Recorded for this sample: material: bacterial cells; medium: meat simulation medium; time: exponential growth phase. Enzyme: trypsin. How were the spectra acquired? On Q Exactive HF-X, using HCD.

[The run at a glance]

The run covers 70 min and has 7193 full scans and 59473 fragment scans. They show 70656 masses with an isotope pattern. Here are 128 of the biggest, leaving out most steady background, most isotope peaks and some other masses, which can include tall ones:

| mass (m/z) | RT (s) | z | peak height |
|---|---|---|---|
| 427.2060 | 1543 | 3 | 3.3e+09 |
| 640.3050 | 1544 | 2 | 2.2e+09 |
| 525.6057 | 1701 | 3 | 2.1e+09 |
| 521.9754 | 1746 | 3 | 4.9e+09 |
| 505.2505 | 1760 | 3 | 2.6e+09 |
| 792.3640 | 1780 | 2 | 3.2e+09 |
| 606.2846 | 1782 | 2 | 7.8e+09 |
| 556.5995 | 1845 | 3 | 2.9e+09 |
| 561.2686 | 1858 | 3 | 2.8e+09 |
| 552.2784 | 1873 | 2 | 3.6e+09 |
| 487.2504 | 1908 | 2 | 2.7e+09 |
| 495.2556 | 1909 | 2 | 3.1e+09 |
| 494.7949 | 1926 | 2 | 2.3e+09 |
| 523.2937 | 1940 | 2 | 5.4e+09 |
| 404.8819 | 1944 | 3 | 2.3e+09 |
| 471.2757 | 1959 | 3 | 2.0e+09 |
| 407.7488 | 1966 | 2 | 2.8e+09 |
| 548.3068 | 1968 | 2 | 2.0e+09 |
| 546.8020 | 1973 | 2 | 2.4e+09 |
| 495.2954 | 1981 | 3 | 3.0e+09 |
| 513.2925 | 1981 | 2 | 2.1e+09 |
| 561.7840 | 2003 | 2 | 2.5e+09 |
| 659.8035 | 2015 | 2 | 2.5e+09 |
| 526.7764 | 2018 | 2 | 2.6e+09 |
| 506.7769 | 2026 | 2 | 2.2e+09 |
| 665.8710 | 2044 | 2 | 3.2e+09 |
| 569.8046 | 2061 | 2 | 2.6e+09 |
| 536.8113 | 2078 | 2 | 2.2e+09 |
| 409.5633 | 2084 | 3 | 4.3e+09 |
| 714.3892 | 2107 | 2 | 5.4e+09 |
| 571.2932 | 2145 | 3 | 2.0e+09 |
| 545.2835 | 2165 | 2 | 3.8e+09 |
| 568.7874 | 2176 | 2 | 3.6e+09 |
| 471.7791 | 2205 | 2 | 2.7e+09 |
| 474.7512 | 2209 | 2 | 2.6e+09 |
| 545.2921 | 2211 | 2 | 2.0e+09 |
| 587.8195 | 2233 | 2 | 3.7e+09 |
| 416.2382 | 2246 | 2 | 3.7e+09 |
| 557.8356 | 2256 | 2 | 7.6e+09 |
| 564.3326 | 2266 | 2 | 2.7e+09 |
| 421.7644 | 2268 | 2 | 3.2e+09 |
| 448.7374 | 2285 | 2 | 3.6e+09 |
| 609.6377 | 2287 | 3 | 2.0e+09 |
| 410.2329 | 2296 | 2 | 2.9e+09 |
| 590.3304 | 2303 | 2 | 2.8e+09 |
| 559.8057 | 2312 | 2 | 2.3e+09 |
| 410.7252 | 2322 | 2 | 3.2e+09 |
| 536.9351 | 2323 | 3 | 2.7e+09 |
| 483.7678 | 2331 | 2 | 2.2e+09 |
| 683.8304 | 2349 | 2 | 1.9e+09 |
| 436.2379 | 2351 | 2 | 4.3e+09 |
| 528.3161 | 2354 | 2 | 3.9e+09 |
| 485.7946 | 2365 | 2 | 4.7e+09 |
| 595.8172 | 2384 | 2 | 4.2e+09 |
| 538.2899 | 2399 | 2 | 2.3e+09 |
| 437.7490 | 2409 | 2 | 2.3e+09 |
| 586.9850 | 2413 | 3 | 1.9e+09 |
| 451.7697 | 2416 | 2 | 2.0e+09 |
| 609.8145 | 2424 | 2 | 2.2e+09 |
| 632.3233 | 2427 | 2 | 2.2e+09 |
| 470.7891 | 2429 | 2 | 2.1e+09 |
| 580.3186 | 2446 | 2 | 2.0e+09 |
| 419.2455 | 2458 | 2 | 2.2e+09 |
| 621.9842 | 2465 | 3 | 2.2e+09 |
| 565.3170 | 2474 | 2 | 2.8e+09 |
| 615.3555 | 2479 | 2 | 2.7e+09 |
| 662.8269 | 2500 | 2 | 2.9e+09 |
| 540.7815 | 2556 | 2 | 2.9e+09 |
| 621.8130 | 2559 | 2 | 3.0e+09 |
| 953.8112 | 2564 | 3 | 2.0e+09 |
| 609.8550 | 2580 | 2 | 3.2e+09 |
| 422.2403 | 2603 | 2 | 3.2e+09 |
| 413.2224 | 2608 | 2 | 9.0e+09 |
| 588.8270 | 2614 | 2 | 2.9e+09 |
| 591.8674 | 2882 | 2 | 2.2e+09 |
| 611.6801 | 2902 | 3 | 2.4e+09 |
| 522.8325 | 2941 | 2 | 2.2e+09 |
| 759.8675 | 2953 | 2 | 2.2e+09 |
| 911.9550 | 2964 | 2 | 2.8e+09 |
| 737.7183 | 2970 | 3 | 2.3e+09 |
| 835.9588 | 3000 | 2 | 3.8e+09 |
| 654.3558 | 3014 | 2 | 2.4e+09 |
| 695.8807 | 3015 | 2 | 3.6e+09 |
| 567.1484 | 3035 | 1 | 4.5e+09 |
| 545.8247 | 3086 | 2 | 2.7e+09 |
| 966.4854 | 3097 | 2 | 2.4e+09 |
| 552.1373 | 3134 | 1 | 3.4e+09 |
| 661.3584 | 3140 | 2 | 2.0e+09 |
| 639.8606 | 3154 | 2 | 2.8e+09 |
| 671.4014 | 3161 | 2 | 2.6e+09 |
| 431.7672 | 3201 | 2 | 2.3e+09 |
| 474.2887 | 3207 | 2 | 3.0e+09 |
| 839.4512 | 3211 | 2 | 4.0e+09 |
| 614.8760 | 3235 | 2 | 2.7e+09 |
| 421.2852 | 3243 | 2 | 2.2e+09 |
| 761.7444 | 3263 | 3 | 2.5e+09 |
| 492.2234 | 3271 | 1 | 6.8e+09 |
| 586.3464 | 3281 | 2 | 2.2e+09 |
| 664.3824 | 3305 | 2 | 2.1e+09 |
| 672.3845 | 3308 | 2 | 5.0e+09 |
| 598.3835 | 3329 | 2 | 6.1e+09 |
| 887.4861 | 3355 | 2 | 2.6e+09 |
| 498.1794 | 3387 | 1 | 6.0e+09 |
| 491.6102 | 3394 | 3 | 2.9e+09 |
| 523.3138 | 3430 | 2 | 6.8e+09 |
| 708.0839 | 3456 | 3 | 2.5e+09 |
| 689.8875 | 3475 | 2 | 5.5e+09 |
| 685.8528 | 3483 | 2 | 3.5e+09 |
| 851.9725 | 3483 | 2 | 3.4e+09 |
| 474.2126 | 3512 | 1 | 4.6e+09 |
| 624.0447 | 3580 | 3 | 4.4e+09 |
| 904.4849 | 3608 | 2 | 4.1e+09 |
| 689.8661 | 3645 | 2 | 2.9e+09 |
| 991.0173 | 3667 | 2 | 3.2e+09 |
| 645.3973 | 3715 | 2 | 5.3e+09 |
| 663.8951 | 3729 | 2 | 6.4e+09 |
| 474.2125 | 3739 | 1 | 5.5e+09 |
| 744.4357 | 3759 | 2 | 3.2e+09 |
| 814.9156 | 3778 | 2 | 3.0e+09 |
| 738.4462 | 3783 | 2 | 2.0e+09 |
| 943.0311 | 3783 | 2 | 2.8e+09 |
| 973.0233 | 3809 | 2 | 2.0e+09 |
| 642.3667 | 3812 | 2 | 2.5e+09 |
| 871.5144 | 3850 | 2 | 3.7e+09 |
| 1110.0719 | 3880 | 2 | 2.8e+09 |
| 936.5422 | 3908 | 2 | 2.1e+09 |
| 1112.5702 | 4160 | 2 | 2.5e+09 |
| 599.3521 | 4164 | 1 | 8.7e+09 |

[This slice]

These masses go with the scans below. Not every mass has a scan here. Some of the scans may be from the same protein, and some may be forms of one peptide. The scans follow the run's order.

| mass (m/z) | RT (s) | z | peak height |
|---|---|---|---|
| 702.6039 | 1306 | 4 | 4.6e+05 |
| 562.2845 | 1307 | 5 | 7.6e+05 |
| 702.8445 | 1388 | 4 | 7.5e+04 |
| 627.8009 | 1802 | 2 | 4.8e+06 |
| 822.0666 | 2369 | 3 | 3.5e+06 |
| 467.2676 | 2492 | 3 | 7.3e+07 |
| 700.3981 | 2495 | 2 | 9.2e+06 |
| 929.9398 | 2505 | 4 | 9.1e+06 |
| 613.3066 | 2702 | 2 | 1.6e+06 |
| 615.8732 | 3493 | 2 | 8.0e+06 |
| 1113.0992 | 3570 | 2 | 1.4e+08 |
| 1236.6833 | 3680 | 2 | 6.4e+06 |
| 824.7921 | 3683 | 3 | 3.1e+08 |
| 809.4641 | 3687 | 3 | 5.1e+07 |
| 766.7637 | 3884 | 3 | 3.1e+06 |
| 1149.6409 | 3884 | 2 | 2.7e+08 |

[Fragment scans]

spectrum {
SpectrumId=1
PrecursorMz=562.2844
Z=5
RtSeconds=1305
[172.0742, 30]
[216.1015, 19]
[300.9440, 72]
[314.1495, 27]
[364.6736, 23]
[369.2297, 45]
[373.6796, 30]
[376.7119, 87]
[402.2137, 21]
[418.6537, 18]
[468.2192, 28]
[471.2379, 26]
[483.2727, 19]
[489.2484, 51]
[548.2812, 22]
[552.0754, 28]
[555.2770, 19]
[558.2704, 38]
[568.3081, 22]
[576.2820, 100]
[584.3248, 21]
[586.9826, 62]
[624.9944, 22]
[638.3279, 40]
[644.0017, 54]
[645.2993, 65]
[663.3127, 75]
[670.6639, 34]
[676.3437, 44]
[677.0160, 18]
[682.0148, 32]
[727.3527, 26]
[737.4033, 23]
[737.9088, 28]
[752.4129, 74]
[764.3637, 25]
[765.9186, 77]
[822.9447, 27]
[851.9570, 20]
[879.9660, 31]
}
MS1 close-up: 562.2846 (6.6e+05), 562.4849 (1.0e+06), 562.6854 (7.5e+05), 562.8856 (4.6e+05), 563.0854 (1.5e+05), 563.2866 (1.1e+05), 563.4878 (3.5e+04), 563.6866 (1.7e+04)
Putative peptide: RASSSSSTNGNGGNGGGRPPKEPATNPPR, 0.99
From: Serine protease (CKN69_02795, A0A2R8A4C0)
Interpreted peaks: internal NG = 172.0742; internal TN = 216.1015; y3 = 369.2297; b8-H2O²⁺ = 373.6796; y7²⁺ = 376.7119; b4 = 402.2137; b10²⁺ = 468.2192; b5-H2O = 471.2379; y4 = 483.2727; b5 = 489.2484; b6-H2O = 558.2704; b6 = 576.2820; y5 = 584.3248; y18³⁺ = 586.9826; y19³⁺ = 624.9944; y6-NH3 = 638.3279; y20³⁺ = 644.0017; b7-H2O = 645.2993; b7 = 663.3127; y21³⁺ = 682.0148; y14²⁺ = 737.4033; y14²⁺ M+1 = 737.9088; y7 = 752.4129; b8 = 764.3637; y15²⁺ = 765.9186; y16²⁺ = 822.9447; y18²⁺ = 879.9660

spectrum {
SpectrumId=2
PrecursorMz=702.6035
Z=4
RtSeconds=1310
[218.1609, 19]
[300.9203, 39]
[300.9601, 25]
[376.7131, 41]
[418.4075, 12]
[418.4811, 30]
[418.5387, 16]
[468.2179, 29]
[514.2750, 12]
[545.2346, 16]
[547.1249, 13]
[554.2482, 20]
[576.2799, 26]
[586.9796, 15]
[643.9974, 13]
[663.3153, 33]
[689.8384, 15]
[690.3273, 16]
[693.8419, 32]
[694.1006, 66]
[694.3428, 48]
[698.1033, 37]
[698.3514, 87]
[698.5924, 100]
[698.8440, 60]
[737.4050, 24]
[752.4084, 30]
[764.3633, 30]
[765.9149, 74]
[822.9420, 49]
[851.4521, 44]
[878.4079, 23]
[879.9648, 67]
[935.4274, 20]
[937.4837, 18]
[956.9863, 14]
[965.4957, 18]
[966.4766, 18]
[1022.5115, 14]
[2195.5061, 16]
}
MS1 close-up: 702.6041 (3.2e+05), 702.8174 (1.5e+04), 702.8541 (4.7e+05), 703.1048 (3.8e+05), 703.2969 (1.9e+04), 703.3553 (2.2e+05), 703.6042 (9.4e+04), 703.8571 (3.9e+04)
The same neutral mass as scan 1, at another charge and at about the same time. Recurring here: that scan's y7, y7²⁺, y14²⁺, y15²⁺, y16²⁺, y18²⁺, y18³⁺ and y20³⁺.
Putative peptide: RASSSSSTNGNGGNGGGRPPKEPATNPPR, 0.90
From: Serine protease (CKN69_02795, A0A2R8A4C0)
Interpreted peaks: y7²⁺ = 376.7131; b10²⁺ = 468.2179; b12-NH3²⁺ = 545.2346; b6 = 576.2799; y18³⁺ = 586.9796; y20³⁺ = 643.9974; b7 = 663.3153; prec-H2O⁴⁺ = 698.1033; prec-NH3⁴⁺ = 698.3514; y14²⁺ = 737.4050; y7 = 752.4084; b8 = 764.3633; y15²⁺ = 765.9149; y16²⁺ = 822.9420; y17²⁺ = 851.4521; b9 = 878.4079; y18²⁺ = 879.9648; b10 = 935.4274; y20-NH3²⁺ = 956.9863; y20²⁺ = 965.4957; y21²⁺ = 1022.5115

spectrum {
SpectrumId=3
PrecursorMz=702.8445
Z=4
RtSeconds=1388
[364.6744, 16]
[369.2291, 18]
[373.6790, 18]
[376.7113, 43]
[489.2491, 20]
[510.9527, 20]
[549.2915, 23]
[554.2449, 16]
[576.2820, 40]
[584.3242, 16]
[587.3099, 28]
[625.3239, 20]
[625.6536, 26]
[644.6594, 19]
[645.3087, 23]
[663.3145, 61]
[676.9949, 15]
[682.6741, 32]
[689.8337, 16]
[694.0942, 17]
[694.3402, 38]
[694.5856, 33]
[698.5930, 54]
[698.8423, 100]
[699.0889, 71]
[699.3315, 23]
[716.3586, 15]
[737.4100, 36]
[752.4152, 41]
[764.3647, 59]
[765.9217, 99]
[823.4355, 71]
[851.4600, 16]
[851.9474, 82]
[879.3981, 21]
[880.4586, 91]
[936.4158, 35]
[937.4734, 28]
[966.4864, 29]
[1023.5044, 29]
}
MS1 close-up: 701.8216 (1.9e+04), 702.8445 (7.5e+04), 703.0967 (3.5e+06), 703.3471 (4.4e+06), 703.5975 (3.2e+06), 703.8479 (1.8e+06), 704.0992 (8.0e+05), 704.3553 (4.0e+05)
Against scan 1, this peptide measures about 0.96 Da heavier. Shared peaks include scan 1's b7, b8, y3, y5, y7, y7²⁺, y14²⁺ and y15²⁺. Moved by the same mass, divided by the ion's charge: that scan's y16²⁺ to 823.4355, y18²⁺ to 880.4586, y18³⁺ to 587.3099, y19³⁺ to 625.3239.
Putative peptide: RASSSSSTNGNGGN(deam)GGGRPPKEPATNPPR, 0.50 or RASSSSSTN(deam)GNGGNGGGRPPKEPATNPPR, 0.35
From: Serine protease (CKN69_02795, A0A2R8A4C0)
Interpreted peaks, assuming the first: y3 = 369.2291; b8-H2O²⁺ = 373.6790; y7²⁺ = 376.7113; b5 = 489.2491; y15³⁺ = 510.9527; y16³⁺ = 549.2915; b6 = 576.2820; y5 = 584.3242; y18³⁺ = 587.3099; y19³⁺ = 625.3239; y19³⁺ M+1 = 625.6536; b7-H2O = 645.3087; b7 = 663.3145; prec-NH3⁴⁺ = 698.5930; prec-NH3⁴⁺ M+1 = 698.8423; prec-NH3⁴⁺ M+2 = 699.0889; y14²⁺ = 737.4100; y7 = 752.4152; b8 = 764.3647; y15²⁺ = 765.9217; y16²⁺ = 823.4355; y17²⁺ = 851.9474; y18²⁺ = 880.4586; y19²⁺ = 937.4734

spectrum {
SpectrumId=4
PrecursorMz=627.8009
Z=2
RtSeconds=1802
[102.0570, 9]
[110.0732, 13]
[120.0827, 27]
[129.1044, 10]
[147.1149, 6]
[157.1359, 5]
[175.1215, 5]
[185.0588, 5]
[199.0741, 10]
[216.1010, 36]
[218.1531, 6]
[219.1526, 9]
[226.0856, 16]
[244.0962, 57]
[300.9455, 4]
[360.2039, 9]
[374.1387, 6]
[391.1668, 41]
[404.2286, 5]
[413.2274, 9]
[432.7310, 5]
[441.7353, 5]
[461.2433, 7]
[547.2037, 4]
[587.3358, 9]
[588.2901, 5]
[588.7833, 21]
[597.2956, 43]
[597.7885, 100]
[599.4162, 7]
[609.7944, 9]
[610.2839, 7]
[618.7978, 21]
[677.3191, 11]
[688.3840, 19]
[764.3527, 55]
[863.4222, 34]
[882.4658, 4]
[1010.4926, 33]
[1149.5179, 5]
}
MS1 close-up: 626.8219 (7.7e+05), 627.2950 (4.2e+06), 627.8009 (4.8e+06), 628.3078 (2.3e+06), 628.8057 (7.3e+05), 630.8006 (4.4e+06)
Putative peptide: NEFVSSENEAK isolated at M+1, 0.90
From: Serine protease (CKN69_02795, A0A2R8A4C0)
Interpreted peaks: immonium E = 102.0570; immonium F = 120.0827; y1-H2O = 129.1044; y1 = 147.1149; a2 = 216.1010; y2 = 218.1531; b2-H2O = 226.0856; b2 = 244.0962; b3-NH3 = 374.1387; b3 = 391.1668; y4 = 461.2433; y6 = 677.3191; y7 = 764.3527; y8 = 863.4222; y9 = 1010.4926

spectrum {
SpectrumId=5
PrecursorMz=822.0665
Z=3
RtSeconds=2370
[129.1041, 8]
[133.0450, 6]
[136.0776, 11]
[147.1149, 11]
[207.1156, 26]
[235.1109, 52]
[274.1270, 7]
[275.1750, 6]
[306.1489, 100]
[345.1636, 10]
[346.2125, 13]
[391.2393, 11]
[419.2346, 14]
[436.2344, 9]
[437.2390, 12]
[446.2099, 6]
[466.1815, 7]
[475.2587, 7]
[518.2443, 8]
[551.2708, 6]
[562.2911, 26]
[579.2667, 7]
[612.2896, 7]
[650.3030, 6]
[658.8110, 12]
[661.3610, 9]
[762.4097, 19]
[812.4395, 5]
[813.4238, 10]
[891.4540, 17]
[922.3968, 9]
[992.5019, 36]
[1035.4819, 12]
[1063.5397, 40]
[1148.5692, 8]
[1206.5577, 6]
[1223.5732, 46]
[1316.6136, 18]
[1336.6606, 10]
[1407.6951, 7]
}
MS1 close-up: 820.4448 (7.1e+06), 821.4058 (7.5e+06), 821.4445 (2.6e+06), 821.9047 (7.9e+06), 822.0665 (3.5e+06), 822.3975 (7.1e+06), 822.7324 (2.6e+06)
Putative peptide: MRYDANGNLIPEENNQTEVEK, 0.60
From: Serine protease (CKN69_02795, A0A2R8A4C0), if the peptide is right
Interpreted peaks: y1-H2O = 129.1041; immonium Y = 136.0776; y1 = 147.1149; b9²⁺ = 518.2443; y11-NH3²⁺ = 650.3030; y11²⁺ = 658.8110; b8 = 922.3968; b9 = 1035.4819; b10 = 1148.5692; y11 = 1316.6136
Apparently also in the isolation window: AYALC(cam)ATETVSEAQK (2+, m/z 821.41): b2 = 235.1109; y2 = 275.1750; b3 = 306.1489; y3 = 346.2125; b4 = 419.2346; y4 = 475.2587; y5 = 562.2911; b5 = 579.2667; y6 = 661.3610; y7 = 762.4097; y8 = 891.4540; y9 = 992.5019; y10 = 1063.5397; y11 = 1223.5732; y12 = 1336.6606; y13 = 1407.6951

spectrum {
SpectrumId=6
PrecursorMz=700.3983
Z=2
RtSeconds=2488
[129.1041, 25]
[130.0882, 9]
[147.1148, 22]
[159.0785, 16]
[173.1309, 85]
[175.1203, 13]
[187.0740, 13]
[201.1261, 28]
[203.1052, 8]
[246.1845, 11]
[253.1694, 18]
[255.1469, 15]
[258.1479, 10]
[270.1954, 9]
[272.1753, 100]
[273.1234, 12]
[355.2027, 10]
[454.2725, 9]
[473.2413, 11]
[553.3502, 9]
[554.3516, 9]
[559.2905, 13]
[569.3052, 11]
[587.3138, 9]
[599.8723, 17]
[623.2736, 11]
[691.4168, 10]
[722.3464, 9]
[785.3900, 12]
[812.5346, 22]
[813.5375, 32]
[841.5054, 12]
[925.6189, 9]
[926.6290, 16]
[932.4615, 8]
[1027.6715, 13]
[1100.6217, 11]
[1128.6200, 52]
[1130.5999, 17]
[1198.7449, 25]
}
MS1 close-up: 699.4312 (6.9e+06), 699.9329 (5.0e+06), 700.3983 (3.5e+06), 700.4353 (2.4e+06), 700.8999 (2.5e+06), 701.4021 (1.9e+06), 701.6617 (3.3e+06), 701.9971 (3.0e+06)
Putative peptide: IRVVFPEGTEPR, 0.99
From: Phosphate acetyltransferase (pta, A0A2R8A322)
Interpreted peaks: y1 = 175.1203; b2-NH3 = 253.1694; y2-NH3 = 255.1469; b2 = 270.1954; y2 = 272.1753; y5 = 559.2905; y7 = 785.3900; b7 = 841.5054; y8 = 932.4615; a10 = 1100.6217; b10 = 1128.6200; y10 = 1130.5999
Apparently also in the isolation window: SIGNTILPEKVVK (2+, m/z 699.43): y1 = 147.1148; b2 = 201.1261; y2 = 246.1845; b3 = 258.1479; b5 = 473.2413; y7 = 812.5346; y8 = 925.6189

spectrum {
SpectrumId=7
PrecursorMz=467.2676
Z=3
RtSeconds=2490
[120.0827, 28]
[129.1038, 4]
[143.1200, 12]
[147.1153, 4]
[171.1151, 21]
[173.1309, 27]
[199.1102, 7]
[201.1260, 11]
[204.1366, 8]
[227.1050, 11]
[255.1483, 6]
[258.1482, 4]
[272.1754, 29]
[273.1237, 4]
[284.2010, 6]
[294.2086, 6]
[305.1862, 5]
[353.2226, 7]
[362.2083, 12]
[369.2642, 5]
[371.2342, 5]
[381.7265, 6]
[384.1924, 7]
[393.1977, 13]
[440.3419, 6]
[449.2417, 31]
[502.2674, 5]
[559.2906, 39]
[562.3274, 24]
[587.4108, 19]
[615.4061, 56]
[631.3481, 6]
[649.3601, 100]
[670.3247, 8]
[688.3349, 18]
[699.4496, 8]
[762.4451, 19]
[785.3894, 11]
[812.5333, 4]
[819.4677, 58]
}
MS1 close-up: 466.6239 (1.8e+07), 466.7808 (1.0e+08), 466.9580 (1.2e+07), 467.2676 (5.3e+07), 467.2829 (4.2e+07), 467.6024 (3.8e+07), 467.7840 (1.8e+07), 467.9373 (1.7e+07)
Same neutral mass as scan 6, in a different charge state and at about the same time. The peaks in common include that scan's y2, y5 and y7.
Putative peptide: IRVVFPEGTEPR, 0.99
From: Phosphate acetyltransferase (pta, A0A2R8A322)
Interpreted peaks: immonium F = 120.0827; y2-NH3 = 255.1483; y2 = 272.1754; b3 = 369.2642; y3-NH3 = 384.1924; y7²⁺ = 393.1977; y4 = 502.2674; y5 = 559.2906; a5 = 587.4108; b5 = 615.4061; y6-H2O = 670.3247; y6 = 688.3349; y7 = 785.3894
Apparently also in the isolation window: LGISLSGTGK (2+, m/z 466.78): y1 = 147.1153; b2 = 171.1151; y2 = 204.1366; b3 = 284.2010; y3 = 305.1862; y4 = 362.2083; b4 = 371.2342; y5 = 449.2417; y6 = 562.3274; y7 = 649.3601; y8 = 762.4451; y9 = 819.4677

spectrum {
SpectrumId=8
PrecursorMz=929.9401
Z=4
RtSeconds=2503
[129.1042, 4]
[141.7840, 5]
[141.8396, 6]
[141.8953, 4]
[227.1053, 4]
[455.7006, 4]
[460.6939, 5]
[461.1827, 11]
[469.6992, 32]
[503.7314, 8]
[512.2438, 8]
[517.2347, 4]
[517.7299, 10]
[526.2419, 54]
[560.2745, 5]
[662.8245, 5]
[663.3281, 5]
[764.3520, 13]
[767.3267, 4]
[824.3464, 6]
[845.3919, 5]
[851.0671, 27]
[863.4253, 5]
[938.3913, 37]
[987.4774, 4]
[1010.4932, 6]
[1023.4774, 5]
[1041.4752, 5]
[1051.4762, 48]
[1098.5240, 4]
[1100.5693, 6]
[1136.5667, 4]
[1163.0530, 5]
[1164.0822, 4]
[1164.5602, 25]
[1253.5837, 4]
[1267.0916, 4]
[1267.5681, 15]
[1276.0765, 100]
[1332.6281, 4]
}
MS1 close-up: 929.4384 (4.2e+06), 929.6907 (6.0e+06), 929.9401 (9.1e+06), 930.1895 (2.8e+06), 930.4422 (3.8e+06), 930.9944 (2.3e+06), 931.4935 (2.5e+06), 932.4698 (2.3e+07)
Putative peptide: M(ox)RYDANGNLIPEENNQTEVEKNEFVSSENEAK isolated at M+2, 0.90
From: Serine protease (CKN69_02795, A0A2R8A4C0)
Interpreted peaks: y1-H2O = 129.1042; internal PE = 227.1053; b8-H2O²⁺ = 460.6939; b8-NH3²⁺ = 461.1827; b8²⁺ = 469.6992; b9-H2O²⁺ = 517.2347; b9-NH3²⁺ = 517.7299; b9²⁺ = 526.2419; y7 = 764.3520; b6 = 767.3267; b7 = 824.3464; y22³⁺ = 851.0671; y8 = 863.4253; b8 = 938.3913; b9-CH4SO = 987.4774; y9 = 1010.4932; a9 = 1023.4774; b9 = 1051.4762; y19²⁺ = 1098.5240; b10-CH4SO = 1100.5693; a10 = 1136.5667; y20²⁺ = 1163.0530; b10 = 1164.5602; y11 = 1253.5837; y22-H2O²⁺ = 1267.0916; y22-NH3²⁺ = 1267.5681; y22²⁺ = 1276.0765; y23²⁺ = 1332.6281

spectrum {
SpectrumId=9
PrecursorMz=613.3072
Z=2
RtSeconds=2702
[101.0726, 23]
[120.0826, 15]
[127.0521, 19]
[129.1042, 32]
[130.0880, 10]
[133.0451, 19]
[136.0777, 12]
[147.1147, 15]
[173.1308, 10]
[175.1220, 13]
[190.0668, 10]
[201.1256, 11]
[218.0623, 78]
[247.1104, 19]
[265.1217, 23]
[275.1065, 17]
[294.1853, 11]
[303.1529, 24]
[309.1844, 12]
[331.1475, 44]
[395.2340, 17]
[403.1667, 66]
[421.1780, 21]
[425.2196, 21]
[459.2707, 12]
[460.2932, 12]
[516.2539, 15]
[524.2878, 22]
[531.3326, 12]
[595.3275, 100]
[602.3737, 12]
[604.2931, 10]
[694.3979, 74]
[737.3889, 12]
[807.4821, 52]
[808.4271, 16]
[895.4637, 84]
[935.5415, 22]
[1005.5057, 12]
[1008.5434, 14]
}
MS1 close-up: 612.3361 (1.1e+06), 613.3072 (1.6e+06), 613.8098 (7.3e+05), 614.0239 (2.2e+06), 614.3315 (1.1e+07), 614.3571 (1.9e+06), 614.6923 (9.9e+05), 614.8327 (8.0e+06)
Putative peptide: C(cam)GISANDLTFK, 0.99
From: DUF421 domain-containing protein (CKN69_06230, A0A2R8A2P5)
Interpreted peaks: immonium F = 120.0826; y1-H2O = 129.1042; y1-NH3 = 130.0880; a1 = 133.0451; y1 = 147.1147; a2 = 190.0668; b2 = 218.0623; y2 = 294.1853; a3 = 303.1529; b3 = 331.1475; y3 = 395.2340; y10-H2O²⁺ = 524.2878; y6 = 737.3889; y7 = 808.4271; y8 = 895.4637; y9 = 1008.5434

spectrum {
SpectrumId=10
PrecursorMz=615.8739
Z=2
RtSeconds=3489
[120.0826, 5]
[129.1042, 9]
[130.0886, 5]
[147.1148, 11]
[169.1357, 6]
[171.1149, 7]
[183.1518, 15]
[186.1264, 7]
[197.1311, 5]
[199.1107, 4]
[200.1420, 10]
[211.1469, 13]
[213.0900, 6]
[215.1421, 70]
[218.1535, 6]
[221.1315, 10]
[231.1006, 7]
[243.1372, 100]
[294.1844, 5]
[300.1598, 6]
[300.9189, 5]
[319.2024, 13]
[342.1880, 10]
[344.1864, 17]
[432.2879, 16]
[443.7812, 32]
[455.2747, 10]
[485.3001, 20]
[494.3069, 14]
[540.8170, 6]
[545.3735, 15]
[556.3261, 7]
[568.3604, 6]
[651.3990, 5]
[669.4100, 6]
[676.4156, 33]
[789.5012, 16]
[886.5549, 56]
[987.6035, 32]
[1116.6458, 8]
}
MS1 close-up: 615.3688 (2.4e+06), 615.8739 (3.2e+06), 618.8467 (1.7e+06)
Putative peptide: no confident match

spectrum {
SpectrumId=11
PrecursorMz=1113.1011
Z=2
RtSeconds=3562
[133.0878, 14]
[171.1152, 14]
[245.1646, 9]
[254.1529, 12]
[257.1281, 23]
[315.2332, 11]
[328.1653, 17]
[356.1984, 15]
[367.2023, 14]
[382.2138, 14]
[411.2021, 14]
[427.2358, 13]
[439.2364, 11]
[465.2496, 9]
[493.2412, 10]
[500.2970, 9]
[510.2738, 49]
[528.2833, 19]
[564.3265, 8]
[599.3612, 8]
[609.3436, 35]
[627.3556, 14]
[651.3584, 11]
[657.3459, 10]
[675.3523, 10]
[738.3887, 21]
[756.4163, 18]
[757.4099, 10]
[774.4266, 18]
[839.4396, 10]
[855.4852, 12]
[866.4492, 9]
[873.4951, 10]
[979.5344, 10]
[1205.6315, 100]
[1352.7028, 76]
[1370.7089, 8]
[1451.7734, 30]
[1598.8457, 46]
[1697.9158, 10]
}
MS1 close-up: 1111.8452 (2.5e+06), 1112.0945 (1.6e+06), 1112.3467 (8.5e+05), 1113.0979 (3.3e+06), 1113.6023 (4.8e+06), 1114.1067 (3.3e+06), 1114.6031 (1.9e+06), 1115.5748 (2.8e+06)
Putative peptide: VAGQATVFVFPELQSGNIGYK, 0.99
From: Phosphate acetyltransferase (pta, A0A2R8A322)
Interpreted peaks: b2 = 171.1152; internal AGQ = 257.1281; internal AGQA = 328.1653; b4 = 356.1984; y3 = 367.2023; b5 = 427.2358; b6-H2O = 510.2738; b6 = 528.2833; a7 = 599.3612; b7-H2O = 609.3436; b7 = 627.3556; y6 = 651.3584; y7 = 738.3887; b8-H2O = 756.4163; b8 = 774.4266; b9-H2O = 855.4852; y8 = 866.4492; b9 = 873.4951; y9 = 979.5344; y11 = 1205.6315; y12 = 1352.7028; y13 = 1451.7734; y14 = 1598.8457; y15 = 1697.9158

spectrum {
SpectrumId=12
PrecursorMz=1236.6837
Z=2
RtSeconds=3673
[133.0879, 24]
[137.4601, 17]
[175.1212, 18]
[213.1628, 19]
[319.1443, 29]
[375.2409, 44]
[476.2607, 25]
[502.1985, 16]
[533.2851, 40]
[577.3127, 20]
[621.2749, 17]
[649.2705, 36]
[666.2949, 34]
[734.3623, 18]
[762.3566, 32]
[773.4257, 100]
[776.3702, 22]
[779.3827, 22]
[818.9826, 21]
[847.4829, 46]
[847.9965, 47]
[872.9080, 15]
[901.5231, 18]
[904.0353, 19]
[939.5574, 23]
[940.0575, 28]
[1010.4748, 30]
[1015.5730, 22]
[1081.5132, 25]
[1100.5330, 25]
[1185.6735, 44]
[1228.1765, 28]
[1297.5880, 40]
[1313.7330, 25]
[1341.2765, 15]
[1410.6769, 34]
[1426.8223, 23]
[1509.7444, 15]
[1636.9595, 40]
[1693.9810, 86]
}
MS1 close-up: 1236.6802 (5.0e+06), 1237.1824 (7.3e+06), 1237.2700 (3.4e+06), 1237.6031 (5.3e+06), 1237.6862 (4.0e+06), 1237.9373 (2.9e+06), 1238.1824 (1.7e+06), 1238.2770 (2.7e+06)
Putative peptide: FGNFEAIGPILQGLNKPVSDLSR, 0.99
From: Phosphate acetyltransferase (pta, A0A2R8A322)
Interpreted peaks: y1 = 175.1212; b3 = 319.1443; y3 = 375.2409; b6-NH3 = 649.2705; b6 = 666.2949; b7-NH3 = 762.3566; y7 = 773.4257; b7 = 779.3827; y15²⁺ = 818.9826; y8 = 901.5231; y17²⁺ = 904.0353; y18²⁺ = 939.5574; y18²⁺ M+1 = 940.0575; y9 = 1015.5730; y11 = 1185.6735; prec-NH3²⁺ = 1228.1765; y12 = 1313.7330; y13 = 1426.8223; y15 = 1636.9595; y16 = 1693.9810
Apparently also in the isolation window: VLMSAVANAEHNYDLDVENLVISEAYANEGPTMK (3+, m/z 1236.61): b2 = 213.1628; y4 = 476.2607; y5 = 533.2851; y7 = 776.3702; y9 = 1010.4748; y10 = 1081.5132; y12 = 1297.5880; y13 = 1410.6769; y14 = 1509.7444

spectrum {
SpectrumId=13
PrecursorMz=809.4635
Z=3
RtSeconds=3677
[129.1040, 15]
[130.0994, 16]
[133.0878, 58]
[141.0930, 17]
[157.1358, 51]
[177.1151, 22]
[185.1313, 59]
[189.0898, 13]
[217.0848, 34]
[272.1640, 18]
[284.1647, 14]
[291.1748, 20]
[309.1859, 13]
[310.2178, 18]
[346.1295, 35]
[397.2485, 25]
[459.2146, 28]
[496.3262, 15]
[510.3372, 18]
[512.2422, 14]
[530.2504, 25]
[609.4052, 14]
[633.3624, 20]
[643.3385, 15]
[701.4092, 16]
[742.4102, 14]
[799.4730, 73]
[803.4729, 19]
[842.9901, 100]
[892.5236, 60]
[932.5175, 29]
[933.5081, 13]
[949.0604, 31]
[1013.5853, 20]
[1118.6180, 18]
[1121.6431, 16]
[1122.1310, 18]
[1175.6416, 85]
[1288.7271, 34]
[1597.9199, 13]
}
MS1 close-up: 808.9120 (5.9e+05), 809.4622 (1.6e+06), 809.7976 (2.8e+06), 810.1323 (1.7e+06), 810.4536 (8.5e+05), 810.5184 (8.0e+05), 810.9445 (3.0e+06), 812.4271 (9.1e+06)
Putative peptide: LASEELVSPVLIGSVEAVSEAAKK, 0.99
From: Phosphate acetyltransferase (pta, A0A2R8A322)
Interpreted peaks: y1-H2O = 129.1040; a2 = 157.1358; b2 = 185.1313; internal SE-CO = 189.0898; internal SE = 217.0848; b3 = 272.1640; internal VSP = 284.1647; internal PVL = 310.2178; internal SEE = 346.1295; internal LVSP = 397.2485; internal SEEL = 459.2146; b5-H2O = 512.2422; b5 = 530.2504; y6 = 633.3624; b6 = 643.3385; y14²⁺ = 701.4092; b7 = 742.4102; y16²⁺ = 799.4730; y8 = 803.4729; y17²⁺ = 842.9901; y18²⁺ = 892.5236; y9 = 932.5175; y19²⁺ = 949.0604; y20²⁺ = 1013.5853; y11 = 1118.6180; y12 = 1175.6416; y13 = 1288.7271

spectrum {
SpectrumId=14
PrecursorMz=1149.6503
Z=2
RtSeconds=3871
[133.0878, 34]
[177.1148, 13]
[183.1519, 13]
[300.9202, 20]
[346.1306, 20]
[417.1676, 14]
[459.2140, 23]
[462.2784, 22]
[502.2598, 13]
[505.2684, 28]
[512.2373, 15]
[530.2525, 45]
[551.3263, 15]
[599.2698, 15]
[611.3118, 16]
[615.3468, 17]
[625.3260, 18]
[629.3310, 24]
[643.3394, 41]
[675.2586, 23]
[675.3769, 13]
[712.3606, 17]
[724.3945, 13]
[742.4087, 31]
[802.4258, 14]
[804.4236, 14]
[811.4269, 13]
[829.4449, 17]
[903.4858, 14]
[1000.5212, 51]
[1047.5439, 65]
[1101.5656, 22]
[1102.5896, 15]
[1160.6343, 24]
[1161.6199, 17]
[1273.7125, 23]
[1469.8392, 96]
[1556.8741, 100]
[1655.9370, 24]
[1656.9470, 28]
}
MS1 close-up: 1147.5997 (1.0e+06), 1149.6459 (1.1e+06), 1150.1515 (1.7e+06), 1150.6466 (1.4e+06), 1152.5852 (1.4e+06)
Compared with scan 13, this peptide measures about 128.08 Da lighter. The peaks in common include that scan's b5, b6 and b7. Shifted by that mass: scan 13's y6 to 505.2684 (y5 here), y8 to 675.3769 (y7 here), y9 to 804.4236 (y8 here), y12 to 1047.5439 (y11 here), y13 to 1160.6343 (y12 here).
Putative peptide: LASEELVSPVLIGSVEAVSEAAK, 0.90
From: Phosphate acetyltransferase (pta, A0A2R8A322)
Interpreted peaks: internal SEE = 346.1306; internal ASEE = 417.1676; internal SEEL = 459.2140; a5 = 502.2598; y5 = 505.2684; b5-H2O = 512.2373; b5 = 530.2525; a6 = 615.3468; b6-H2O = 625.3260; b6 = 643.3394; y7 = 675.3769; b7-H2O = 724.3945; b7 = 742.4087; y8 = 804.4236; b8-H2O = 811.4269; b8 = 829.4449; y9 = 903.4858; y11 = 1047.5439; y12 = 1160.6343; y13 = 1273.7125; y15 = 1469.8392; y16 = 1556.8741; y17 = 1655.9370; y17 M+1 = 1656.9470

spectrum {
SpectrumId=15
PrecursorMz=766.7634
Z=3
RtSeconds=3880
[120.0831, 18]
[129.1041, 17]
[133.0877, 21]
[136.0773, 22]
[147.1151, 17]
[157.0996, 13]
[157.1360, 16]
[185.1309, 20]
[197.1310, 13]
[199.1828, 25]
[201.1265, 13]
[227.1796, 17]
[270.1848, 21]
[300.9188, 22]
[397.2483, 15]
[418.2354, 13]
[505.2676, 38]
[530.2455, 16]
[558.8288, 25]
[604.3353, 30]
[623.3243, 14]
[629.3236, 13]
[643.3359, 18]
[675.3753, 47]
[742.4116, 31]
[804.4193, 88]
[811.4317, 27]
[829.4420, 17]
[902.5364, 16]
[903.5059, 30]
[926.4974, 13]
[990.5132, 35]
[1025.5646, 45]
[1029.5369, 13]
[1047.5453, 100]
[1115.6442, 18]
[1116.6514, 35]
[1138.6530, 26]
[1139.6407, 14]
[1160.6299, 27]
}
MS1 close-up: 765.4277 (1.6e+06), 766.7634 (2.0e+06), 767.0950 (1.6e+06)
Same neutral mass as scan 14, in a different charge state and at about the same time. Recurring here: scan 14's b6, b7, b8, y5, y7, y8, y11 and y12.
Putative peptide: LASEELVSPVLIGSVEAVSEAAK, 0.99
From: Phosphate acetyltransferase (pta, A0A2R8A322)
Interpreted peaks: y1-H2O = 129.1041; y1 = 147.1151; a2 = 157.1360; b2 = 185.1309; internal PV = 197.1310; internal LI-CO = 199.1828; y2-NH3 = 201.1265; internal LI = 227.1796; internal LVSP = 397.2483; y4 = 418.2354; y5 = 505.2676; y6 = 604.3353; b6 = 643.3359; y7 = 675.3753; b7 = 742.4116; y8 = 804.4193; b8-H2O = 811.4317; b8 = 829.4420; b9 = 926.4974; b10 = 1025.5646; y11-H2O = 1029.5369; y11 = 1047.5453; b11 = 1138.6530; y12 = 1160.6299

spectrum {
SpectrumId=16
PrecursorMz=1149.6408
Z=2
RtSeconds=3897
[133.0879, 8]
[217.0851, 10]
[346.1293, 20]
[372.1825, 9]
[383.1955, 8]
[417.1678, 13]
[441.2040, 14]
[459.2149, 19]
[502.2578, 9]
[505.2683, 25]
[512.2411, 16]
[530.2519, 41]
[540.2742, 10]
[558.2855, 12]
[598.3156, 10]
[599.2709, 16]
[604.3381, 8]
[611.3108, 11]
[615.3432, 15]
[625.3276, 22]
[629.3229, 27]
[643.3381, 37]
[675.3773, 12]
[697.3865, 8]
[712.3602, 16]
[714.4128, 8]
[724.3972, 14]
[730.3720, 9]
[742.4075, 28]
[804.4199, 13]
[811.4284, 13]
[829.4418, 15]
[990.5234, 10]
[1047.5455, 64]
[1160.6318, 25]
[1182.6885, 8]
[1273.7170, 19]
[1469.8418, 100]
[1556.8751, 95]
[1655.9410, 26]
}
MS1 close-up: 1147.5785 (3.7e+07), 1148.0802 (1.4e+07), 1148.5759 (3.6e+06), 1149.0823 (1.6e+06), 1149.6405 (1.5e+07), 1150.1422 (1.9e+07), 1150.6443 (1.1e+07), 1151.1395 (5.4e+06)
The same neutral mass as scan 15, in a different charge state and at about the same time. Shared peaks include scan 15's b7, b8, y5, y6, y7, y8, y11 and y12.
Putative peptide: LASEELVSPVLIGSVEAVSEAAK, 0.99
From: Phosphate acetyltransferase (pta, A0A2R8A322)
Interpreted peaks: internal SE = 217.0851; internal SEE = 346.1293; internal EEL = 372.1825; b4-H2O = 383.1955; internal ASEE = 417.1678; internal SEEL = 459.2149; a5 = 502.2578; y5 = 505.2683; b5-H2O = 512.2411; b5 = 530.2519; y6 = 604.3381; a6 = 615.3432; b6-H2O = 625.3276; b6 = 643.3381; y7 = 675.3773; a7 = 714.4128; b7-H2O = 724.3972; b7 = 742.4075; y8 = 804.4199; b8-H2O = 811.4284; b8 = 829.4418; y10 = 990.5234; y11 = 1047.5455; y12 = 1160.6318; y13 = 1273.7170; y15 = 1469.8418; y16 = 1556.8751; y17 = 1655.9410

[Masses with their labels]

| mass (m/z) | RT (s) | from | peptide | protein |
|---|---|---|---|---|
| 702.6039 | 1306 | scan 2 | RASSSSSTNGNGGNGGGRPPKEPATNPPR | Serine protease (A0A2R8A4C0) |
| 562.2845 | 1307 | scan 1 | RASSSSSTNGNGGNGGGRPPKEPATNPPR | Serine protease (A0A2R8A4C0) |
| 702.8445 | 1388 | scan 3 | RASSSSSTNGNGGN(deam)GGGRPPKEPATNPPR (site uncertain) | Serine protease (A0A2R8A4C0) |
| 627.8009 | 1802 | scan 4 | NEFVSSENEAK isolated at M+1 | Serine protease (A0A2R8A4C0) |
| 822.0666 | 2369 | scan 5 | MRYDANGNLIPEENNQTEVEK (uncertain) | Serine protease (A0A2R8A4C0), if the peptide is right |
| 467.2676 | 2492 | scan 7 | IRVVFPEGTEPR | pta |
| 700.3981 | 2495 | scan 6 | IRVVFPEGTEPR | pta |
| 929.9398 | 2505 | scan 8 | M(ox)RYDANGNLIPEENNQTEVEKNEFVSSENEAK isolated at M+2 | Serine protease (A0A2R8A4C0) |
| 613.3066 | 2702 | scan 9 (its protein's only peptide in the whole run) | C(cam)GISANDLTFK | DUF421 domain-containing protein (A0A2R8A2P5) (rests on one peptide) |
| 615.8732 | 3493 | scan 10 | unassigned | - |
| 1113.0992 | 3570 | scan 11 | VAGQATVFVFPELQSGNIGYK | pta |
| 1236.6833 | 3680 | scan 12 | FGNFEAIGPILQGLNKPVSDLSR | pta |
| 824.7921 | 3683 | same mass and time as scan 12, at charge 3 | FGNFEAIGPILQGLNKPVSDLSR | pta |
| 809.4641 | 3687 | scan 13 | LASEELVSPVLIGSVEAVSEAAKK | pta |
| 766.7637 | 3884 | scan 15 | LASEELVSPVLIGSVEAVSEAAK | pta |
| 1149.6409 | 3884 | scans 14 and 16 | LASEELVSPVLIGSVEAVSEAAK | pta |

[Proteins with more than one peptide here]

- Scans 1, 2, 3, 4 and 8: 3 peptides of Serine protease (CKN69_02795, A0A2R8A4C0). These scans cover residues 1-32 and 52-80 of its 477 residues. Scan 5 may belong here too.
- Scans 6, 7, 11, 12, 13, 14, 15 and 16: 5 peptides of Phosphate acetyltransferase (pta, A0A2R8A322). These scans cover residues 16-27, 35-58, 258-278 and 283-305 of its 326 residues.